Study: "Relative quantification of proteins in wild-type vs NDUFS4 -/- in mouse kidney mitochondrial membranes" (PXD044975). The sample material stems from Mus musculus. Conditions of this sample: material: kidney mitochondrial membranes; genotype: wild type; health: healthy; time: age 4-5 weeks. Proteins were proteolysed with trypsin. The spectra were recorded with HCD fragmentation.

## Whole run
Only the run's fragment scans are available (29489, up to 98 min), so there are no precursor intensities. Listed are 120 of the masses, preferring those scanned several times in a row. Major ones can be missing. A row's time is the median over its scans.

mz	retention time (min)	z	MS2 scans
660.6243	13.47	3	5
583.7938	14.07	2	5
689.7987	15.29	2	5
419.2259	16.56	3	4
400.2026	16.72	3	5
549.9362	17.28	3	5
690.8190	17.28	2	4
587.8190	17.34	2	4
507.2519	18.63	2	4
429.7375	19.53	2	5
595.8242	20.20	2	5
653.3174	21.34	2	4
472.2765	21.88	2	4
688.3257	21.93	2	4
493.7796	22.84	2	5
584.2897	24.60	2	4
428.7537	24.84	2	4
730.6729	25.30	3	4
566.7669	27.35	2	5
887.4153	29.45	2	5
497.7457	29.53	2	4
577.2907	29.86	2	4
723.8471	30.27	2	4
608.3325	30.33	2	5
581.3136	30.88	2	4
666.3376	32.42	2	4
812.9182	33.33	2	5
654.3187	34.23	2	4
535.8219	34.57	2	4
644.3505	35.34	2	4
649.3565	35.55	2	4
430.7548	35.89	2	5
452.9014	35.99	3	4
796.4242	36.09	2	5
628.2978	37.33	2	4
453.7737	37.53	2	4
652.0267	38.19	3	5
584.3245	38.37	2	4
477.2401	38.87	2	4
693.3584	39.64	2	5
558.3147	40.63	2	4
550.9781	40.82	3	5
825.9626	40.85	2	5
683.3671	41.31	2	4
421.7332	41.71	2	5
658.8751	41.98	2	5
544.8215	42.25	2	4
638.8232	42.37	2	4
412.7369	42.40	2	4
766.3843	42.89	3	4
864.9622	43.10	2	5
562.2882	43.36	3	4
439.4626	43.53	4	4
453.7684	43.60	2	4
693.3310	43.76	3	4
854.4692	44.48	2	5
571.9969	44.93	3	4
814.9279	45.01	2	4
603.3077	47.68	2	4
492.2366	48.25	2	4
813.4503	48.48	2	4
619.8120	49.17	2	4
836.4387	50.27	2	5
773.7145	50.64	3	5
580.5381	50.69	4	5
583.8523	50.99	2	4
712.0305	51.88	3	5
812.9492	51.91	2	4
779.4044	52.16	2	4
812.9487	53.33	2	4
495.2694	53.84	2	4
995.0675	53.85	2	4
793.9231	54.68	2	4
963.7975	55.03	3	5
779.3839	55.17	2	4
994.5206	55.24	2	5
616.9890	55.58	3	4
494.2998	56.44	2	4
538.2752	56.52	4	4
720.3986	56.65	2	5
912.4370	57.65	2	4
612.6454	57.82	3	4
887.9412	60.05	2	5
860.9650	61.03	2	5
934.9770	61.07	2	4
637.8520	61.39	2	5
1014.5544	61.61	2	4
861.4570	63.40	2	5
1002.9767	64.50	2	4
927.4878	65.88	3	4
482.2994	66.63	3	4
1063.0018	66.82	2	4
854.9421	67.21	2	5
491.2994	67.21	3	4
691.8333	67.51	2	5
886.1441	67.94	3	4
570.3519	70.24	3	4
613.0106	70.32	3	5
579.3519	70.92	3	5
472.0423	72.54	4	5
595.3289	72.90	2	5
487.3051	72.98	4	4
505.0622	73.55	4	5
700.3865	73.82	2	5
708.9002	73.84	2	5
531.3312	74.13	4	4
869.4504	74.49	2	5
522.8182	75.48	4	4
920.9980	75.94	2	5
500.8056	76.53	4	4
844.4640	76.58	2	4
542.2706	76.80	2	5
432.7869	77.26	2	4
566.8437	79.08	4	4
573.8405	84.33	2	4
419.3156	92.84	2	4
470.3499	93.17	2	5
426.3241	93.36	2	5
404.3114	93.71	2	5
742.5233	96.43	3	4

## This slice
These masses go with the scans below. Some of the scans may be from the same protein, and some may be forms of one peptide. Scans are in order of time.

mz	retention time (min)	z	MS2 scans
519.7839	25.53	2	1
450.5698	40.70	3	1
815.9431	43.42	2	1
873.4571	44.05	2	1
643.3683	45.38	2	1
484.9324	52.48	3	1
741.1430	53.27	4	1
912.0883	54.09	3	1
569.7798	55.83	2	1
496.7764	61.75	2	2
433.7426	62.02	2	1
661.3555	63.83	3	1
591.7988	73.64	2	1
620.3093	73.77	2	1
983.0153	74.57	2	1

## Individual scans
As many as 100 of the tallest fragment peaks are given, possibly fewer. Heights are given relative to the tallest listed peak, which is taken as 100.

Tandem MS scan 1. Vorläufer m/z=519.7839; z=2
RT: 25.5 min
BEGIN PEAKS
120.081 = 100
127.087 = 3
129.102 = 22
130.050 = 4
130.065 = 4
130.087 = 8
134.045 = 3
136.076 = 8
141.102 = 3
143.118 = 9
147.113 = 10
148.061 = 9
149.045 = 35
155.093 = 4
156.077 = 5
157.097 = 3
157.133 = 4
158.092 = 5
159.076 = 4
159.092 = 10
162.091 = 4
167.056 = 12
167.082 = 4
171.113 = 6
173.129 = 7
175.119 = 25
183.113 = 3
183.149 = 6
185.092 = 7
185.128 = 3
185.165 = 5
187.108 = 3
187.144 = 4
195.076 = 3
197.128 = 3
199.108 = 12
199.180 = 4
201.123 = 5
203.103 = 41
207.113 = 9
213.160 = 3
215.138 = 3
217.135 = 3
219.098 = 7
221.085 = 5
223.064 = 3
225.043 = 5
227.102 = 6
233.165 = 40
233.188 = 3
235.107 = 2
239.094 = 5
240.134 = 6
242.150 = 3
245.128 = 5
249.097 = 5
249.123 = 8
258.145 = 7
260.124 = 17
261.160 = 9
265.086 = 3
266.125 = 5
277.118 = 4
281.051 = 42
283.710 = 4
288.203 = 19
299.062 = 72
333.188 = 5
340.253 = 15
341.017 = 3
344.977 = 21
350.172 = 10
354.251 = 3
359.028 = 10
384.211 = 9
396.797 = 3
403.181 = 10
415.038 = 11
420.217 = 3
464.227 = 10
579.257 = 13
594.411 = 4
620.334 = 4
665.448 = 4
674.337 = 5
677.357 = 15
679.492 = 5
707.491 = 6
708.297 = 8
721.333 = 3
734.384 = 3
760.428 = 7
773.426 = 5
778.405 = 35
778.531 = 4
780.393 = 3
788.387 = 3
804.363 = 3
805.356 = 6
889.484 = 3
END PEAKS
Peptide matches:
- FLTGVTSSAR 75%
Protein: Retinol dehydrogenase 16 (Rdh16, O54909), if the peptide is right
Peak assignments:
Imm-F: 120.081
y1-NH3+: 158.092
y1+: 175.119
a2+: 233.165
TGV-H2O internal: 240.134
TGV internal: 258.145
b2+: 261.160
y3+: 333.188
y4+: 420.217
y6+: 620.334
y7+: 677.357
y8+: 778.405

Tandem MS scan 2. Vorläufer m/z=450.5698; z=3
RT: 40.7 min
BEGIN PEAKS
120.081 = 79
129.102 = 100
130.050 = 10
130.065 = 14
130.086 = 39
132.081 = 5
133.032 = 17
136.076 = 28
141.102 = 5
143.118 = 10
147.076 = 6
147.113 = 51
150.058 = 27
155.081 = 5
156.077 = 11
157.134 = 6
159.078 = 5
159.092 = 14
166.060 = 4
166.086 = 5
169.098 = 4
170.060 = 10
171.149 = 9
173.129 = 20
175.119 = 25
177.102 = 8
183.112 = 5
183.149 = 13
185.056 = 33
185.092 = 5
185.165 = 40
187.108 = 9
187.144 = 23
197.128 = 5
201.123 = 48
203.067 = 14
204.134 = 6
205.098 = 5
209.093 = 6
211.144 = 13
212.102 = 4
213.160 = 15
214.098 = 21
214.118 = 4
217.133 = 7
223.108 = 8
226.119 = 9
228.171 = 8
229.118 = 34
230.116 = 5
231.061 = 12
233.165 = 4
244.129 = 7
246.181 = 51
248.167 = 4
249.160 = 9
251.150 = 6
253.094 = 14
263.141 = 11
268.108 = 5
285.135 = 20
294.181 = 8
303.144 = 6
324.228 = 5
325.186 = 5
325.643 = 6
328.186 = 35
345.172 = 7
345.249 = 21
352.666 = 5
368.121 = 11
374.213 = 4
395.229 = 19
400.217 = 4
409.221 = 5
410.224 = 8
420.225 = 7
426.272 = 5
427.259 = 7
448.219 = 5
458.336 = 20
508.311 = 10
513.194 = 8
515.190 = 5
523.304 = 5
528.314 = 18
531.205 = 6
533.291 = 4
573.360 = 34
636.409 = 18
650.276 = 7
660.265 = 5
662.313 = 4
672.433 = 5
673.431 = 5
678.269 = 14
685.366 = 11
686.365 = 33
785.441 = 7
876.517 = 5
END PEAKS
Peptide matches:
- DDDKGFVDLVVK 99%
Protein: NADH-cytochrome b5 reductase 3 (Cyb5r3, Q9DCN2)
Peak assignments:
Imm-F: 120.081
y1-H2O+: 129.102
y1-NH3+: 130.086
y1+: 147.113
y3++: 173.129
a2+: 203.067
y2-H2O+: 228.171
b2+: 231.061
y2+: 246.181
VDL internal: 328.186
y3+: 345.249
DKGF internal: 448.219
y4+: 458.336
b5-H2O+: 513.194
b5+: 531.205
y5+: 573.360
a6+: 650.276
b6-H2O+: 660.265
y6+: 672.433
b6+: 678.269
y8+: 876.517

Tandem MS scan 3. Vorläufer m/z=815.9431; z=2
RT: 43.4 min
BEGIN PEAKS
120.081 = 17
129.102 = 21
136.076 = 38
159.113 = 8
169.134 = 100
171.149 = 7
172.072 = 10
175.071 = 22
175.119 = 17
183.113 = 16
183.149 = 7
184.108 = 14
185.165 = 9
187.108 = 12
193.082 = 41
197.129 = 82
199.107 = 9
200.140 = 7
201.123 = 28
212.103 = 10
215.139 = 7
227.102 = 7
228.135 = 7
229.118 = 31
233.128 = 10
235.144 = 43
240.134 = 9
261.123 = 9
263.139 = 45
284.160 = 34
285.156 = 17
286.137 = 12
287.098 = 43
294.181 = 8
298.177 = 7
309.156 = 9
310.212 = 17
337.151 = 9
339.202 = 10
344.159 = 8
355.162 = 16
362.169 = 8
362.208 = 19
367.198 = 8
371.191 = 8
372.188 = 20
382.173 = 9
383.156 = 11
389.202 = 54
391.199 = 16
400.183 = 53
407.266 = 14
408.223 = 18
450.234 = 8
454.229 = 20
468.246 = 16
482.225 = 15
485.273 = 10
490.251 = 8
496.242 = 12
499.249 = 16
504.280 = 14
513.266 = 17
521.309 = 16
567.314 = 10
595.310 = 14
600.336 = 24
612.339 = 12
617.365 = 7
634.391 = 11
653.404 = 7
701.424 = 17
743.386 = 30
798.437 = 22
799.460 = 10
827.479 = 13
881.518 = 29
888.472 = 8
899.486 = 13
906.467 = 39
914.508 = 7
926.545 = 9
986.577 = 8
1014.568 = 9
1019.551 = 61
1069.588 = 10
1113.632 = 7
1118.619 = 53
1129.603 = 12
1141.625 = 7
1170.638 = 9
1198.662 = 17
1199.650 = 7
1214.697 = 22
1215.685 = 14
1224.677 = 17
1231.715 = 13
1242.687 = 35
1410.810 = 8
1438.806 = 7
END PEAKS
Peptide matches:
- IDGNLVIRPYTPVSS 99%
Protein: NADH-cytochrome b5 reductase 3 (Cyb5r3, Q9DCN2)
Peak assignments:
Imm-Y: 136.076
y2-H2O+: 175.071
y2+: 193.082
a2+: 201.123
b2+: 229.118
PVS internal: 284.160
GNL internal: 285.156
b3+: 286.137
DGN internal: 287.098
TPV internal: 298.177
PYT-H2O internal: 344.159
PYT internal: 362.169
y4-H2O+: 371.191
a4+: 372.188
b4-H2O+: 382.173
b4-NH3+: 383.156
y4+: 389.202
b4+: 400.183
a5+: 485.273
y5+: 490.251
b5-NH3+: 496.242
b5+: 513.266
b6-NH3+: 595.310
b6+: 612.339
b8+: 881.518
y8+: 906.467
y9+: 1019.551
y10+: 1118.619
a11+: 1214.697
b11-H2O+: 1224.677
y11+: 1231.715
b11+: 1242.687
a13+: 1410.810
b13+: 1438.806

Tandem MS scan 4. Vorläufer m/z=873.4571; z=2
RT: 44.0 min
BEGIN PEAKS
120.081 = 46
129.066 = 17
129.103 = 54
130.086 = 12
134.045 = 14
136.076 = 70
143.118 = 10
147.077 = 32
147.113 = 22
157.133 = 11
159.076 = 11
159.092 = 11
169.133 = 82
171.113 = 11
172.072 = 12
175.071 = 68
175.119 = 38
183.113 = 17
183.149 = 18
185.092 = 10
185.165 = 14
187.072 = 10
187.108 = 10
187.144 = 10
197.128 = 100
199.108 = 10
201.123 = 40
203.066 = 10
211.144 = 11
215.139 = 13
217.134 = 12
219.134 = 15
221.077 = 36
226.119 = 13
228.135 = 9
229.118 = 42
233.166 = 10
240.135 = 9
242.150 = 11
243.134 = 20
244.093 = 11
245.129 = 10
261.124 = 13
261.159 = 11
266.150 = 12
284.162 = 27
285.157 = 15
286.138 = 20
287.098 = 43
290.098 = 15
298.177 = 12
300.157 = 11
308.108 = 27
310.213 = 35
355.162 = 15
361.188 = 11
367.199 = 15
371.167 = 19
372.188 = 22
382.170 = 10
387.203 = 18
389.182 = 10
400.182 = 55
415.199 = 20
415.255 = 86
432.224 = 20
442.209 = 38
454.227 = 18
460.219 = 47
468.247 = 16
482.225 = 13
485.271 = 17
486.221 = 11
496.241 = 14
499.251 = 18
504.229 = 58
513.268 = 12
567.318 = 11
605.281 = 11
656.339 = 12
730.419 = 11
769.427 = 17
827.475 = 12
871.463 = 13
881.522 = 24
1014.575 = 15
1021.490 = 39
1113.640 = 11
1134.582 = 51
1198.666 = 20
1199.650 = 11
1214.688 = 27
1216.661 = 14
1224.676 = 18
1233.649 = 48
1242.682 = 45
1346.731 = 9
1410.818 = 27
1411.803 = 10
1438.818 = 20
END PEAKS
Relative to scan 3, this peptide measures about 115.03 Da heavier. Shared peaks include that scan's b2+, b3+, b4+, b5+, b8+, b11+ and b13+. Moved by the same mass: that scan's y2+ to 308.108 (y3+ here), y4+ to 504.229 (y5+ here), y5+ to 605.281 (y6+ here), y8+ to 1021.490 (y9+ here), y9+ to 1134.582 (y10+ here).
Peptide matches:
- IDGNLVIRPYTPVSSD 99%
Protein: NADH-cytochrome b5 reductase 3 (Cyb5r3, Q9DCN2)
Peak assignments:
y1+: 134.045
Imm-Y: 136.076
a2+: 201.123
y2-H2O+: 203.066
y2+: 221.077
b2+: 229.118
PVS-H2O internal: 266.150
PVS internal: 284.162
GNL internal: 285.157
b3+: 286.138
DGN internal: 287.098
y3-H2O+: 290.098
TPV internal: 298.177
y3+: 308.108
a4+: 372.188
b4-H2O+: 382.170
b4+: 400.182
a5+: 485.271
y5-H2O+: 486.221
b5-NH3+: 496.241
y5+: 504.229
b5+: 513.268
y6+: 605.281
b8+: 881.522
y9+: 1021.490
y10+: 1134.582
a11+: 1214.688
b11-H2O+: 1224.676
y11+: 1233.649
b11+: 1242.682
y12+: 1346.731
a13+: 1410.818
b13+: 1438.818

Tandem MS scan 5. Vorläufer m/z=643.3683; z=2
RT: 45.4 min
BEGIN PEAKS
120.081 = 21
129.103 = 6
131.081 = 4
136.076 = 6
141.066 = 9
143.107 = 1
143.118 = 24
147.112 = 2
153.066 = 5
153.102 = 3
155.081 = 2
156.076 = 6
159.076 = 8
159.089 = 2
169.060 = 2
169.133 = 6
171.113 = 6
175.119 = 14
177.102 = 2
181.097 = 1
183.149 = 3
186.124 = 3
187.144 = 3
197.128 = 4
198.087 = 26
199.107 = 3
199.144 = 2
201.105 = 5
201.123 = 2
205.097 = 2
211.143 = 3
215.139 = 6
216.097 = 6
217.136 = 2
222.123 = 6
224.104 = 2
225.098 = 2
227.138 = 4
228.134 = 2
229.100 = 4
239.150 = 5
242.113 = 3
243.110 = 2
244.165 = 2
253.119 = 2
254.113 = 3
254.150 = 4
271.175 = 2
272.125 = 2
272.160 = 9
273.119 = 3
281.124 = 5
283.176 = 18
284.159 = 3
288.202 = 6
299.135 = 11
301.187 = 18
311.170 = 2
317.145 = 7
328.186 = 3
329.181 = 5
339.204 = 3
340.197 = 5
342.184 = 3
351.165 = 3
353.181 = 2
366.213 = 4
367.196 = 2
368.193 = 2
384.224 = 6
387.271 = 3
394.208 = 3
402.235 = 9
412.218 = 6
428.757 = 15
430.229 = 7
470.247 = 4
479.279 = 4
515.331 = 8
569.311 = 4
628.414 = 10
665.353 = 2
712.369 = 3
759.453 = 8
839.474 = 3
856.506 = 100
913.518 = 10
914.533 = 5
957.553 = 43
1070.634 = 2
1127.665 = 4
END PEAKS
Peptide matches:
- GTGITPMLQVIR 99%
Protein: NADH-cytochrome b5 reductase 3 (Cyb5r3, Q9DCN2)
Peak assignments:
a2+: 131.081
b2-H2O+: 141.066
GI-CO internal: 143.118
b2+: 159.076
GI internal: 171.113
y1+: 175.119
TP-H2O internal: 181.097
IT-CO internal: 187.144
IT-H2O internal: 197.128
b3-H2O+: 198.087
TP internal: 199.107
PM-CO internal: 201.105
IT internal: 215.139
b3+: 216.097
QV internal: 228.134
PM internal: 229.100
TGI-H2O internal: 254.150
y2-NH3+: 271.175
TGI internal: 272.160
y2+: 288.202
a4+: 301.187
b4-H2O+: 311.170
b4+: 329.181
PML internal: 342.184
y3+: 387.271
a5+: 402.235
b5-H2O+: 412.218
y7++: 428.757
b5+: 430.229
y8++: 479.279
y4+: 515.331
PMLQV internal: 569.311
y5+: 628.414
y6+: 759.453
y7-NH3+: 839.474
y7+: 856.506
y8+: 957.553
y9+: 1070.634
y10+: 1127.665

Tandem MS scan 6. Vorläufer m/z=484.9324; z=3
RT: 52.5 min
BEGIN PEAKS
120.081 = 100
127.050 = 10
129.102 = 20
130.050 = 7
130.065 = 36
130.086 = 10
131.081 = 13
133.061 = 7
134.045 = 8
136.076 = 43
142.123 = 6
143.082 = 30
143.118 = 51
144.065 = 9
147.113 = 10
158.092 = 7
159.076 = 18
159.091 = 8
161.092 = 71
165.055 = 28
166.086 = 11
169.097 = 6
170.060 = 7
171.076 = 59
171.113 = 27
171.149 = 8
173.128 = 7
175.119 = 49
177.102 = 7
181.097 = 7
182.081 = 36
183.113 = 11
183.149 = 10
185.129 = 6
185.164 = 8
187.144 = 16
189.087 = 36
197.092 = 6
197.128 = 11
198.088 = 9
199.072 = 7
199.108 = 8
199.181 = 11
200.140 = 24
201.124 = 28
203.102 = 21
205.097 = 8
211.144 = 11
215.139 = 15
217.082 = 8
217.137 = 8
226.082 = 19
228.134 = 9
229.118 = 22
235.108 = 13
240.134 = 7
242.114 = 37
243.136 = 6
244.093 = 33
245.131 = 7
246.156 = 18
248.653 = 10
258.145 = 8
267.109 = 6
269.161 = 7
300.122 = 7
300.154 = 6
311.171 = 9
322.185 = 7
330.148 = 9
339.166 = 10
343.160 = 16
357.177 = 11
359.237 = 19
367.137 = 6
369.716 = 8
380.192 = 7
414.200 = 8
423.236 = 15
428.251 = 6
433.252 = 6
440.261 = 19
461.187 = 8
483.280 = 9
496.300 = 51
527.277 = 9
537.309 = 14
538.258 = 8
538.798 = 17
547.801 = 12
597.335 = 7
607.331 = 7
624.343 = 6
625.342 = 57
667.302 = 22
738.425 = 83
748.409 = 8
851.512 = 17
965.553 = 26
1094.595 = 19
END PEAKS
Peptide matches:
- TSAVENILEHLAR 99%
Protein: Small ribosomal subunit protein bS6m (Mrps6, P58064)
Peak assignments:
y1-NH3+: 158.092
a2+: 161.092
b2-H2O+: 171.076
y1+: 175.119
b2+: 189.087
SAV-H2O internal: 240.134
b3-H2O+: 242.114
y2+: 246.156
y4++: 248.653
SAV internal: 258.145
AVE internal: 300.154
HLA internal: 322.185
ENI-H2O internal: 339.166
VEN internal: 343.160
ENI internal: 357.177
y3+: 359.237
y6++: 369.716
LEH internal: 380.192
AVEN internal: 414.200
y8++: 483.280
y4+: 496.300
y9-H2O++: 538.798
y9++: 547.801
y10++: 597.335
y5-H2O+: 607.331
y11-NH3++: 624.343
y5+: 625.342
y6+: 738.425
y7+: 851.512
y8+: 965.553
y9+: 1094.595

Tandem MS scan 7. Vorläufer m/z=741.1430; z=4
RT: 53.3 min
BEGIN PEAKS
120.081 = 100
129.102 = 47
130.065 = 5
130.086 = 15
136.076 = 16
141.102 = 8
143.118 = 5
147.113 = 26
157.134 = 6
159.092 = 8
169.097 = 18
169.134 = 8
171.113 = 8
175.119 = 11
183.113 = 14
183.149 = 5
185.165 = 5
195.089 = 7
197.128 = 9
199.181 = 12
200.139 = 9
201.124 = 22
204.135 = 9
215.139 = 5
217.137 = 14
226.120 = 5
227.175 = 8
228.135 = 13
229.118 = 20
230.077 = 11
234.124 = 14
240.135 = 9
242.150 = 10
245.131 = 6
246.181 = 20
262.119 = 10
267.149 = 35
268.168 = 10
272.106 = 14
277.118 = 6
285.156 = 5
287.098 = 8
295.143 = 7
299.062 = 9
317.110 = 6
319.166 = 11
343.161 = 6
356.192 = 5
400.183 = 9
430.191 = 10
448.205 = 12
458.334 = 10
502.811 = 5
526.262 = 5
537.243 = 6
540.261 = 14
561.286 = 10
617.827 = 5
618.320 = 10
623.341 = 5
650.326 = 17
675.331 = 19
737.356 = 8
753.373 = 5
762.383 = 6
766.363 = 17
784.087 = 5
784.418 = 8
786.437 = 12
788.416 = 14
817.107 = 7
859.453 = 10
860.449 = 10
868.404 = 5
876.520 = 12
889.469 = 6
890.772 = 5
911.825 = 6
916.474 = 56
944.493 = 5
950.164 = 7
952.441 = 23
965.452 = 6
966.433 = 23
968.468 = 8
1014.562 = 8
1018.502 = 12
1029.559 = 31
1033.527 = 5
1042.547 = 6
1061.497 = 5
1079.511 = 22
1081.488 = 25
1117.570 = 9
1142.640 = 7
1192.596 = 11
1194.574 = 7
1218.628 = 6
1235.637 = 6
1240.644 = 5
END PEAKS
Compared with scan 2, the neutral mass is about 1611.86 Da heavier. Recurring here: scan 2's y1+, y2+, y4+ and y8+.
Peptide matches:
- IDGNLVIRPYTPVSSDDDKGFVDLVVK 99%
Protein: NADH-cytochrome b5 reductase 3 (Cyb5r3, Q9DCN2)
Peak assignments:
Imm-F: 120.081
y1-H2O+: 129.102
y1-NH3+: 130.086
Imm-Y: 136.076
y1+: 147.113
a2+: 201.124
b2+: 229.118
y2+: 246.181
GNL internal: 285.156
DGN internal: 287.098
b4+: 400.183
y4+: 458.334
y9++: 502.811
y14-H2O++: 753.373
y14++: 762.383
y21+++: 784.087
y21+++ M+1: 784.418
y22+++: 817.107
y16++: 860.449
y8+: 876.520
y25+++: 911.825
y26+++: 950.164

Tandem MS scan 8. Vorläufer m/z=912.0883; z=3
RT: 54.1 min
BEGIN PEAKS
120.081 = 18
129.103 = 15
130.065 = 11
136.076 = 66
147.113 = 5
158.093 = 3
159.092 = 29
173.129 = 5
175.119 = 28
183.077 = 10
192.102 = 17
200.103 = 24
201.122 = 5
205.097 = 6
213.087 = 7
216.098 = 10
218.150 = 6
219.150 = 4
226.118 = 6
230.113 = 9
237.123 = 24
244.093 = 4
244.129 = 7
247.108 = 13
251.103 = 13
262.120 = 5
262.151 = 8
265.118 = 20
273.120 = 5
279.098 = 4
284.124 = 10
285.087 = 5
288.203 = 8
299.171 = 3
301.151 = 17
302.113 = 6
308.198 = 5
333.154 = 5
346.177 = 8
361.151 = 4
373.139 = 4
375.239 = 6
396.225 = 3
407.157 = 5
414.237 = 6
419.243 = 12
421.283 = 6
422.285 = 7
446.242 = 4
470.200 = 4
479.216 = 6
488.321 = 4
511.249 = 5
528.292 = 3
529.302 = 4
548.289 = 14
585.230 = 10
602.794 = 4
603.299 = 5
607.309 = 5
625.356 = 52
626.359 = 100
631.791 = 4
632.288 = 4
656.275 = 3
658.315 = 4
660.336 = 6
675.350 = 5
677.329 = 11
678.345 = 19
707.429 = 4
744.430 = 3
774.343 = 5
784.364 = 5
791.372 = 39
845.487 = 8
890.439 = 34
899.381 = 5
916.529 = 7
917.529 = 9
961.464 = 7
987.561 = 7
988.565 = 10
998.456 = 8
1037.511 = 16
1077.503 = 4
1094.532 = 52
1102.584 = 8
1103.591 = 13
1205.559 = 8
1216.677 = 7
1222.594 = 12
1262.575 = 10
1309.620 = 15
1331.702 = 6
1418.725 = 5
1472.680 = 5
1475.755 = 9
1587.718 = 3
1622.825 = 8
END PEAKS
Peptide matches:
- YTVDKAPDAWDYSQGFVNEEMIR 99%
Protein: NADH-cytochrome b5 reductase 3 (Cyb5r3, Q9DCN2)
Peak assignments:
Imm-F: 120.081
Imm-Y: 136.076
y1-NH3+: 158.093
Imm-W: 159.092
TV-CO internal: 173.129
y1+: 175.119
TV internal: 201.122
GF internal: 205.097
PD internal: 213.087
SQ internal: 216.098
a2+: 237.123
NE internal: 244.093
DK internal: 244.129
b2-H2O+: 247.108
YS internal: 251.103
b2+: 265.118
SQG internal: 273.120
DY internal: 279.098
APD internal: 284.124
y2+: 288.203
WD internal: 302.113
QGF internal: 333.154
b3-H2O+: 346.177
VDKA internal: 414.237
y3+: 419.243
PDAW internal: 470.200
b4+: 479.216
y4+: 548.289
PDAWD internal: 585.230
y10-H2O++: 602.794
y10-H2O++ M+1: 603.299
b5+: 607.309
b11++: 631.791
b11++ M+1: 632.288
b6-H2O+: 660.336
y5+: 677.329
b6+: 678.345
y6-NH3+: 774.343
y6+: 791.372
b9+: 961.464
y8+: 1037.511
y9-NH3+: 1077.503
y9+: 1094.532
y10-NH3+: 1205.559
y10+: 1222.594
b11+: 1262.575
y11+: 1309.620
y12+: 1472.680
y13+: 1587.718

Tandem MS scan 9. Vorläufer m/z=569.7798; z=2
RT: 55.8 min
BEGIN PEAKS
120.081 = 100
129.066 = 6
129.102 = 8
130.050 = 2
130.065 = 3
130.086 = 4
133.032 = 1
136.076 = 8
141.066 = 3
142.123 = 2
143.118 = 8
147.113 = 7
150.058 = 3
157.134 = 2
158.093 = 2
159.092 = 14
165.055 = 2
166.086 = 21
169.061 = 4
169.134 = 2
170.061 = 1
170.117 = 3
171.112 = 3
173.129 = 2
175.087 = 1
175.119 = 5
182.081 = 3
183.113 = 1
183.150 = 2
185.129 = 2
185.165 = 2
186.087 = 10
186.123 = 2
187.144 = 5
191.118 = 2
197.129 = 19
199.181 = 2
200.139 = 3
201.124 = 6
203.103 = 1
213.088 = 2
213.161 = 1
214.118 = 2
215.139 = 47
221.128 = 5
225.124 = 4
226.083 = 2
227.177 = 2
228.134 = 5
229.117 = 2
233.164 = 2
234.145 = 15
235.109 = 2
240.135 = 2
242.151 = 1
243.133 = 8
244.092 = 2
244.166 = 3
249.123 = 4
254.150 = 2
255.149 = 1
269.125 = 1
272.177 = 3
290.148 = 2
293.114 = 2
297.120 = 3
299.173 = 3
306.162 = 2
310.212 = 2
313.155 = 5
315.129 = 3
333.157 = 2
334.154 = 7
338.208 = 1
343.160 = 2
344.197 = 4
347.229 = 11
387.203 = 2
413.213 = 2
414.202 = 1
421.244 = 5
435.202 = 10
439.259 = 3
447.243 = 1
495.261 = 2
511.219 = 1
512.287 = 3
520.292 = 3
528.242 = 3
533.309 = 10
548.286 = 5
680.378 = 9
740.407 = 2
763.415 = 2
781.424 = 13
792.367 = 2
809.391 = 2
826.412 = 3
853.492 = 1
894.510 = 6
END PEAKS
Peptide matches:
- ANINVENAFF 70%
Protein: Ras-related protein Rab-8A (Rab8a, P55258), if the peptide is right
Peak assignments:
Imm-F: 120.081
a2+: 158.093
y1+: 166.086
b2-NH3+: 169.061
b2+: 186.087
ENA-H2O internal: 297.120
b3+: 299.173
y2+: 313.155
ENA internal: 315.129
NAF internal: 333.157
NVE internal: 343.160
b4+: 413.213
VENA internal: 414.202
b5-NH3+: 495.261
b5+: 512.287
b8-NH3+: 809.391
b8+: 826.412

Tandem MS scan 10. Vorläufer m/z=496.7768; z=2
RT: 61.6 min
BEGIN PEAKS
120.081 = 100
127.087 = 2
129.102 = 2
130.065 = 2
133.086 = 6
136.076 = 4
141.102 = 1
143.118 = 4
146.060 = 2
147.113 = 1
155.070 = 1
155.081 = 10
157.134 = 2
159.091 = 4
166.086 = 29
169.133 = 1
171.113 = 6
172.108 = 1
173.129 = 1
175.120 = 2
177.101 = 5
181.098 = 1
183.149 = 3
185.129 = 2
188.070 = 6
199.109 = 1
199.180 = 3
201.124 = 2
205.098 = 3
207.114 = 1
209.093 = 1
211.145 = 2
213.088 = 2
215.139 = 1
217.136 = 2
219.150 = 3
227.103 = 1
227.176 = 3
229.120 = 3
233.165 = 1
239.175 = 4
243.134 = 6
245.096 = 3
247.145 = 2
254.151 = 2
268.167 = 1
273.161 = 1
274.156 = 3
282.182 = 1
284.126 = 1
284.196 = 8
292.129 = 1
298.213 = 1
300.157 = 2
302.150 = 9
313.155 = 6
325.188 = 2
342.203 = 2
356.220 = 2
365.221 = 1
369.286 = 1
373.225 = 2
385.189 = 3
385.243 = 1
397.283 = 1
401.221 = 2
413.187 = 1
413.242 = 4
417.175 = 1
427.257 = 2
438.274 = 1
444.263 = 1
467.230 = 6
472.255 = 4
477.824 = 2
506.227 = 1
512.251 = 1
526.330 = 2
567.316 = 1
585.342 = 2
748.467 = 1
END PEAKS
Peptide matches:
- VAIIEPGFF 98%
Protein: Retinol dehydrogenase 16 (Rdh16, O54909)
Peak assignments:
Imm-F: 120.081
PG-CO internal: 127.087
a2+: 143.118
PG internal: 155.081
AI-CO internal: 157.134
y1+: 166.086
b2+: 171.113
GF-CO internal: 177.101
AI internal: 185.129
EP-CO internal: 199.109
II-CO internal: 199.180
GF internal: 205.098
EP-H2O internal: 209.093
IE-CO internal: 215.139
EP internal: 227.103
II internal: 227.176
IE internal: 243.134
EPG internal: 284.126
b3+: 284.196
AII internal: 298.213
PGF internal: 302.150
y2+: 313.155
IIE internal: 356.220
a4+: 369.286
b4+: 397.283
AIIE internal: 427.257
y4+: 467.230
b5+: 526.330

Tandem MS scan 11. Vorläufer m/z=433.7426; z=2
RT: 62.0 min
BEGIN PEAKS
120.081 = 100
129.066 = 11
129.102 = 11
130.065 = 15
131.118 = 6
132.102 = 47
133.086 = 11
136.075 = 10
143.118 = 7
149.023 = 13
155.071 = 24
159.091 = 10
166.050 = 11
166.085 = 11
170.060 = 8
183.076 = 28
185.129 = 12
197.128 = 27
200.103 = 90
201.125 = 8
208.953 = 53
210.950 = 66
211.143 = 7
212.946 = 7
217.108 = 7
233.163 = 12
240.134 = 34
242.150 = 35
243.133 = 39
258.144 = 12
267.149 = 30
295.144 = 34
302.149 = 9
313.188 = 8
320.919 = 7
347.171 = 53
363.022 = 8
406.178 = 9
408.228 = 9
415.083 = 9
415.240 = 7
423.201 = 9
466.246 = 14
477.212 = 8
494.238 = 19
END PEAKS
Peptide matches:
- AQFFLQL 90%
Protein: ER membrane protein complex subunit 1 (Emc1, Q8C7X2)
Peak assignments:
Imm-F: 120.081
y1+: 132.102
b2-NH3+: 183.076
b2+: 200.103
y2-H2O+: 242.150
y2-NH3+: 243.133
b3+: 347.171
FFL internal: 408.228
QFF internal: 423.201
a4+: 466.246
b4-NH3+: 477.212
b4+: 494.238

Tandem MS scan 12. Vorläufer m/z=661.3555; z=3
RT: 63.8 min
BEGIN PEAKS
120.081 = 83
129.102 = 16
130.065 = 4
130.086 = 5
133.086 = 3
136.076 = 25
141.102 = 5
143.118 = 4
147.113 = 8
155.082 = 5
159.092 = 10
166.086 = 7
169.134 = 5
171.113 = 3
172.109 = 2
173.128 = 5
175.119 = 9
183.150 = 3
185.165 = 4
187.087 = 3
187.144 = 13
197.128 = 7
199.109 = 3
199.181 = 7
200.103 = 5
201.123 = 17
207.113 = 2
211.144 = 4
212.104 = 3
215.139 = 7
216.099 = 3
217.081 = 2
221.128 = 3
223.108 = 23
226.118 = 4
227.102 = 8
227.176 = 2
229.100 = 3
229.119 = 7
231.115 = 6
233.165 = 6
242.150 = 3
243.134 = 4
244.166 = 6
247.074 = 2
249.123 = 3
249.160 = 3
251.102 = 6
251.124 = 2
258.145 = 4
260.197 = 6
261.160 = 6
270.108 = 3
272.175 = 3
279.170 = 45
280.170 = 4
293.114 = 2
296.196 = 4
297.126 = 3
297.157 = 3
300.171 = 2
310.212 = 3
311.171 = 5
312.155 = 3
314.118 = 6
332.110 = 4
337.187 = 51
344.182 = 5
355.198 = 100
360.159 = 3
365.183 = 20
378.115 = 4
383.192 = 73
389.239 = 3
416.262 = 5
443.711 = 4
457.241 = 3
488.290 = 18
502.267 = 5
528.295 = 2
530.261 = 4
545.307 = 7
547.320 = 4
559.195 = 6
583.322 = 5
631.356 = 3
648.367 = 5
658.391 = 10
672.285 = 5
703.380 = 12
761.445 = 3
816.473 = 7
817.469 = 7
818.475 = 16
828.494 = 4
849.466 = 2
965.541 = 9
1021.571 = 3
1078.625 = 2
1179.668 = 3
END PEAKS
Peptide matches:
- QAMMDIITLFGLTANSKK 99%
Protein: Carnitine O-palmitoyltransferase 1, liver isoform (Cpt1a, P97742)
Peak assignments:
Imm-F: 120.081
y1-H2O+: 129.102
y1-NH3+: 130.086
y1+: 147.113
a2+: 172.109
b2+: 200.103
b3-NH3+: 314.118
y5+: 547.320
b5-H2O+: 559.195
y6+: 648.367
b6-H2O+: 672.285
y7+: 761.445
y8+: 818.475
y9+: 965.541
y10+: 1078.625
y11+: 1179.668

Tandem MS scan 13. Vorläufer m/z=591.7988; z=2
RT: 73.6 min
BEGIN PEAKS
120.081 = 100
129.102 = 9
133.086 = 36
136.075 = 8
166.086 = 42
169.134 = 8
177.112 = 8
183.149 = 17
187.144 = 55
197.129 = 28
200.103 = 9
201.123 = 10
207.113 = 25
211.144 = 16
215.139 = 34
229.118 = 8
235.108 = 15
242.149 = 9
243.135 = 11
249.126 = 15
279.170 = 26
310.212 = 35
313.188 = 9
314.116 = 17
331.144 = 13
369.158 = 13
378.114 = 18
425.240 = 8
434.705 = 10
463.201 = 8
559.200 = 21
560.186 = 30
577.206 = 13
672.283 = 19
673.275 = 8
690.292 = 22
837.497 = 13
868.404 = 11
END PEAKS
Peptide matches:
- QAMMDIITLF 99%
Protein: Carnitine O-palmitoyltransferase 1, liver isoform (Cpt1a, P97742)
Peak assignments:
Imm-F: 120.081
y1+: 166.086
IT-CO internal: 187.144
IT-H2O internal: 197.129
b2+: 200.103
DI-CO internal: 201.123
IT internal: 215.139
DI internal: 229.118
y2+: 279.170
b3-NH3+: 314.116
b3+: 331.144
MMD internal: 378.114
b5-H2O+: 559.200
b5-NH3+: 560.186
b5+: 577.206
b6-H2O+: 672.283
b6-NH3+: 673.275
b6+: 690.292

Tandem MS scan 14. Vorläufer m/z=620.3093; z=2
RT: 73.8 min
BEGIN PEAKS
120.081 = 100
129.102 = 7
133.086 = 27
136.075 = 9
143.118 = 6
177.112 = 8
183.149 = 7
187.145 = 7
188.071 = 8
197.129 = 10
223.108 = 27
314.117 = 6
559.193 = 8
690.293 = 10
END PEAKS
Peptide matches:
- QAMMDIITLFG 60%
Protein: Carnitine O-palmitoyltransferase 1, liver isoform (Cpt1a, P97742), if the peptide is right
Peak assignments:
Imm-F: 120.081
y2+: 223.108
b3-NH3+: 314.117
b5-H2O+: 559.193
b6+: 690.293

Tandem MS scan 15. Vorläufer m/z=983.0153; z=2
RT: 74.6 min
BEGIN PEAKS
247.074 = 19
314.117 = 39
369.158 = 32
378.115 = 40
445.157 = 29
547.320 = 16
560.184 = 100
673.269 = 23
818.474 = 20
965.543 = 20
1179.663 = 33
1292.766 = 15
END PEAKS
Compared with scan 12, this peptide measures about 17.03 Da lighter. Shared peaks include that scan's y5+, y8+, y9+ and y11+.
Peptide matches:
- (-17.03)-QAMMDIITLFGLTANSKK 90%
Protein: Carnitine O-palmitoyltransferase 1, liver isoform (Cpt1a, P97742)
Peak assignments:
MD internal: 247.074
b3+: 314.117
MMD internal: 378.115
b4+: 445.157
y5+: 547.320
b5+: 560.184
b6+: 673.269
y8+: 818.474
y9+: 965.543
y11+: 1179.663
y12+: 1292.766

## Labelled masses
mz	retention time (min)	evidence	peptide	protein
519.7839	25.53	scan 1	FLTGVTSSAR (uncertain)	Rdh16, if the peptide is right
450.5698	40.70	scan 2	DDDKGFVDLVVK	Cyb5r3
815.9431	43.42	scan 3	IDGNLVIRPYTPVSS	Cyb5r3
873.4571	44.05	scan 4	IDGNLVIRPYTPVSSD	Cyb5r3
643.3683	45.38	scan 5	GTGITPMLQVIR	Cyb5r3
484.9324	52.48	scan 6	TSAVENILEHLAR	Mrps6
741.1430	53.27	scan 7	IDGNLVIRPYTPVSSDDDKGFVDLVVK	Cyb5r3
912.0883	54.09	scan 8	YTVDKAPDAWDYSQGFVNEEMIR	Cyb5r3
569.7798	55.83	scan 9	ANINVENAFF (uncertain)	Rab8a, if the peptide is right
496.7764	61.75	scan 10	VAIIEPGFF	Rdh16
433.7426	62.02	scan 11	AQFFLQL	Emc1
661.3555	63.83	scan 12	QAMMDIITLFGLTANSKK	Cpt1a
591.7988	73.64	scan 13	QAMMDIITLF	Cpt1a
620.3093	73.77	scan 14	QAMMDIITLFG (uncertain)	Cpt1a, if the peptide is right
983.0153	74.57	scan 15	(-17.03)-QAMMDIITLFGLTANSKK	Cpt1a

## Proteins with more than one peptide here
- Scans 2, 3, 4, 5, 7 and 8: 6 peptides of NADH-cytochrome b5 reductase 3 (Cyb5r3, Q9DCN2). These scans cover residues 85-111, 181-192 and 237-259 of its 301 residues.
- Scans 12, 13 and 15: 2 peptides of Carnitine O-palmitoyltransferase 1, liver isoform (Cpt1a, P97742). These scans cover residues 756-773 of its 773 residues. Scan 14 may belong here too.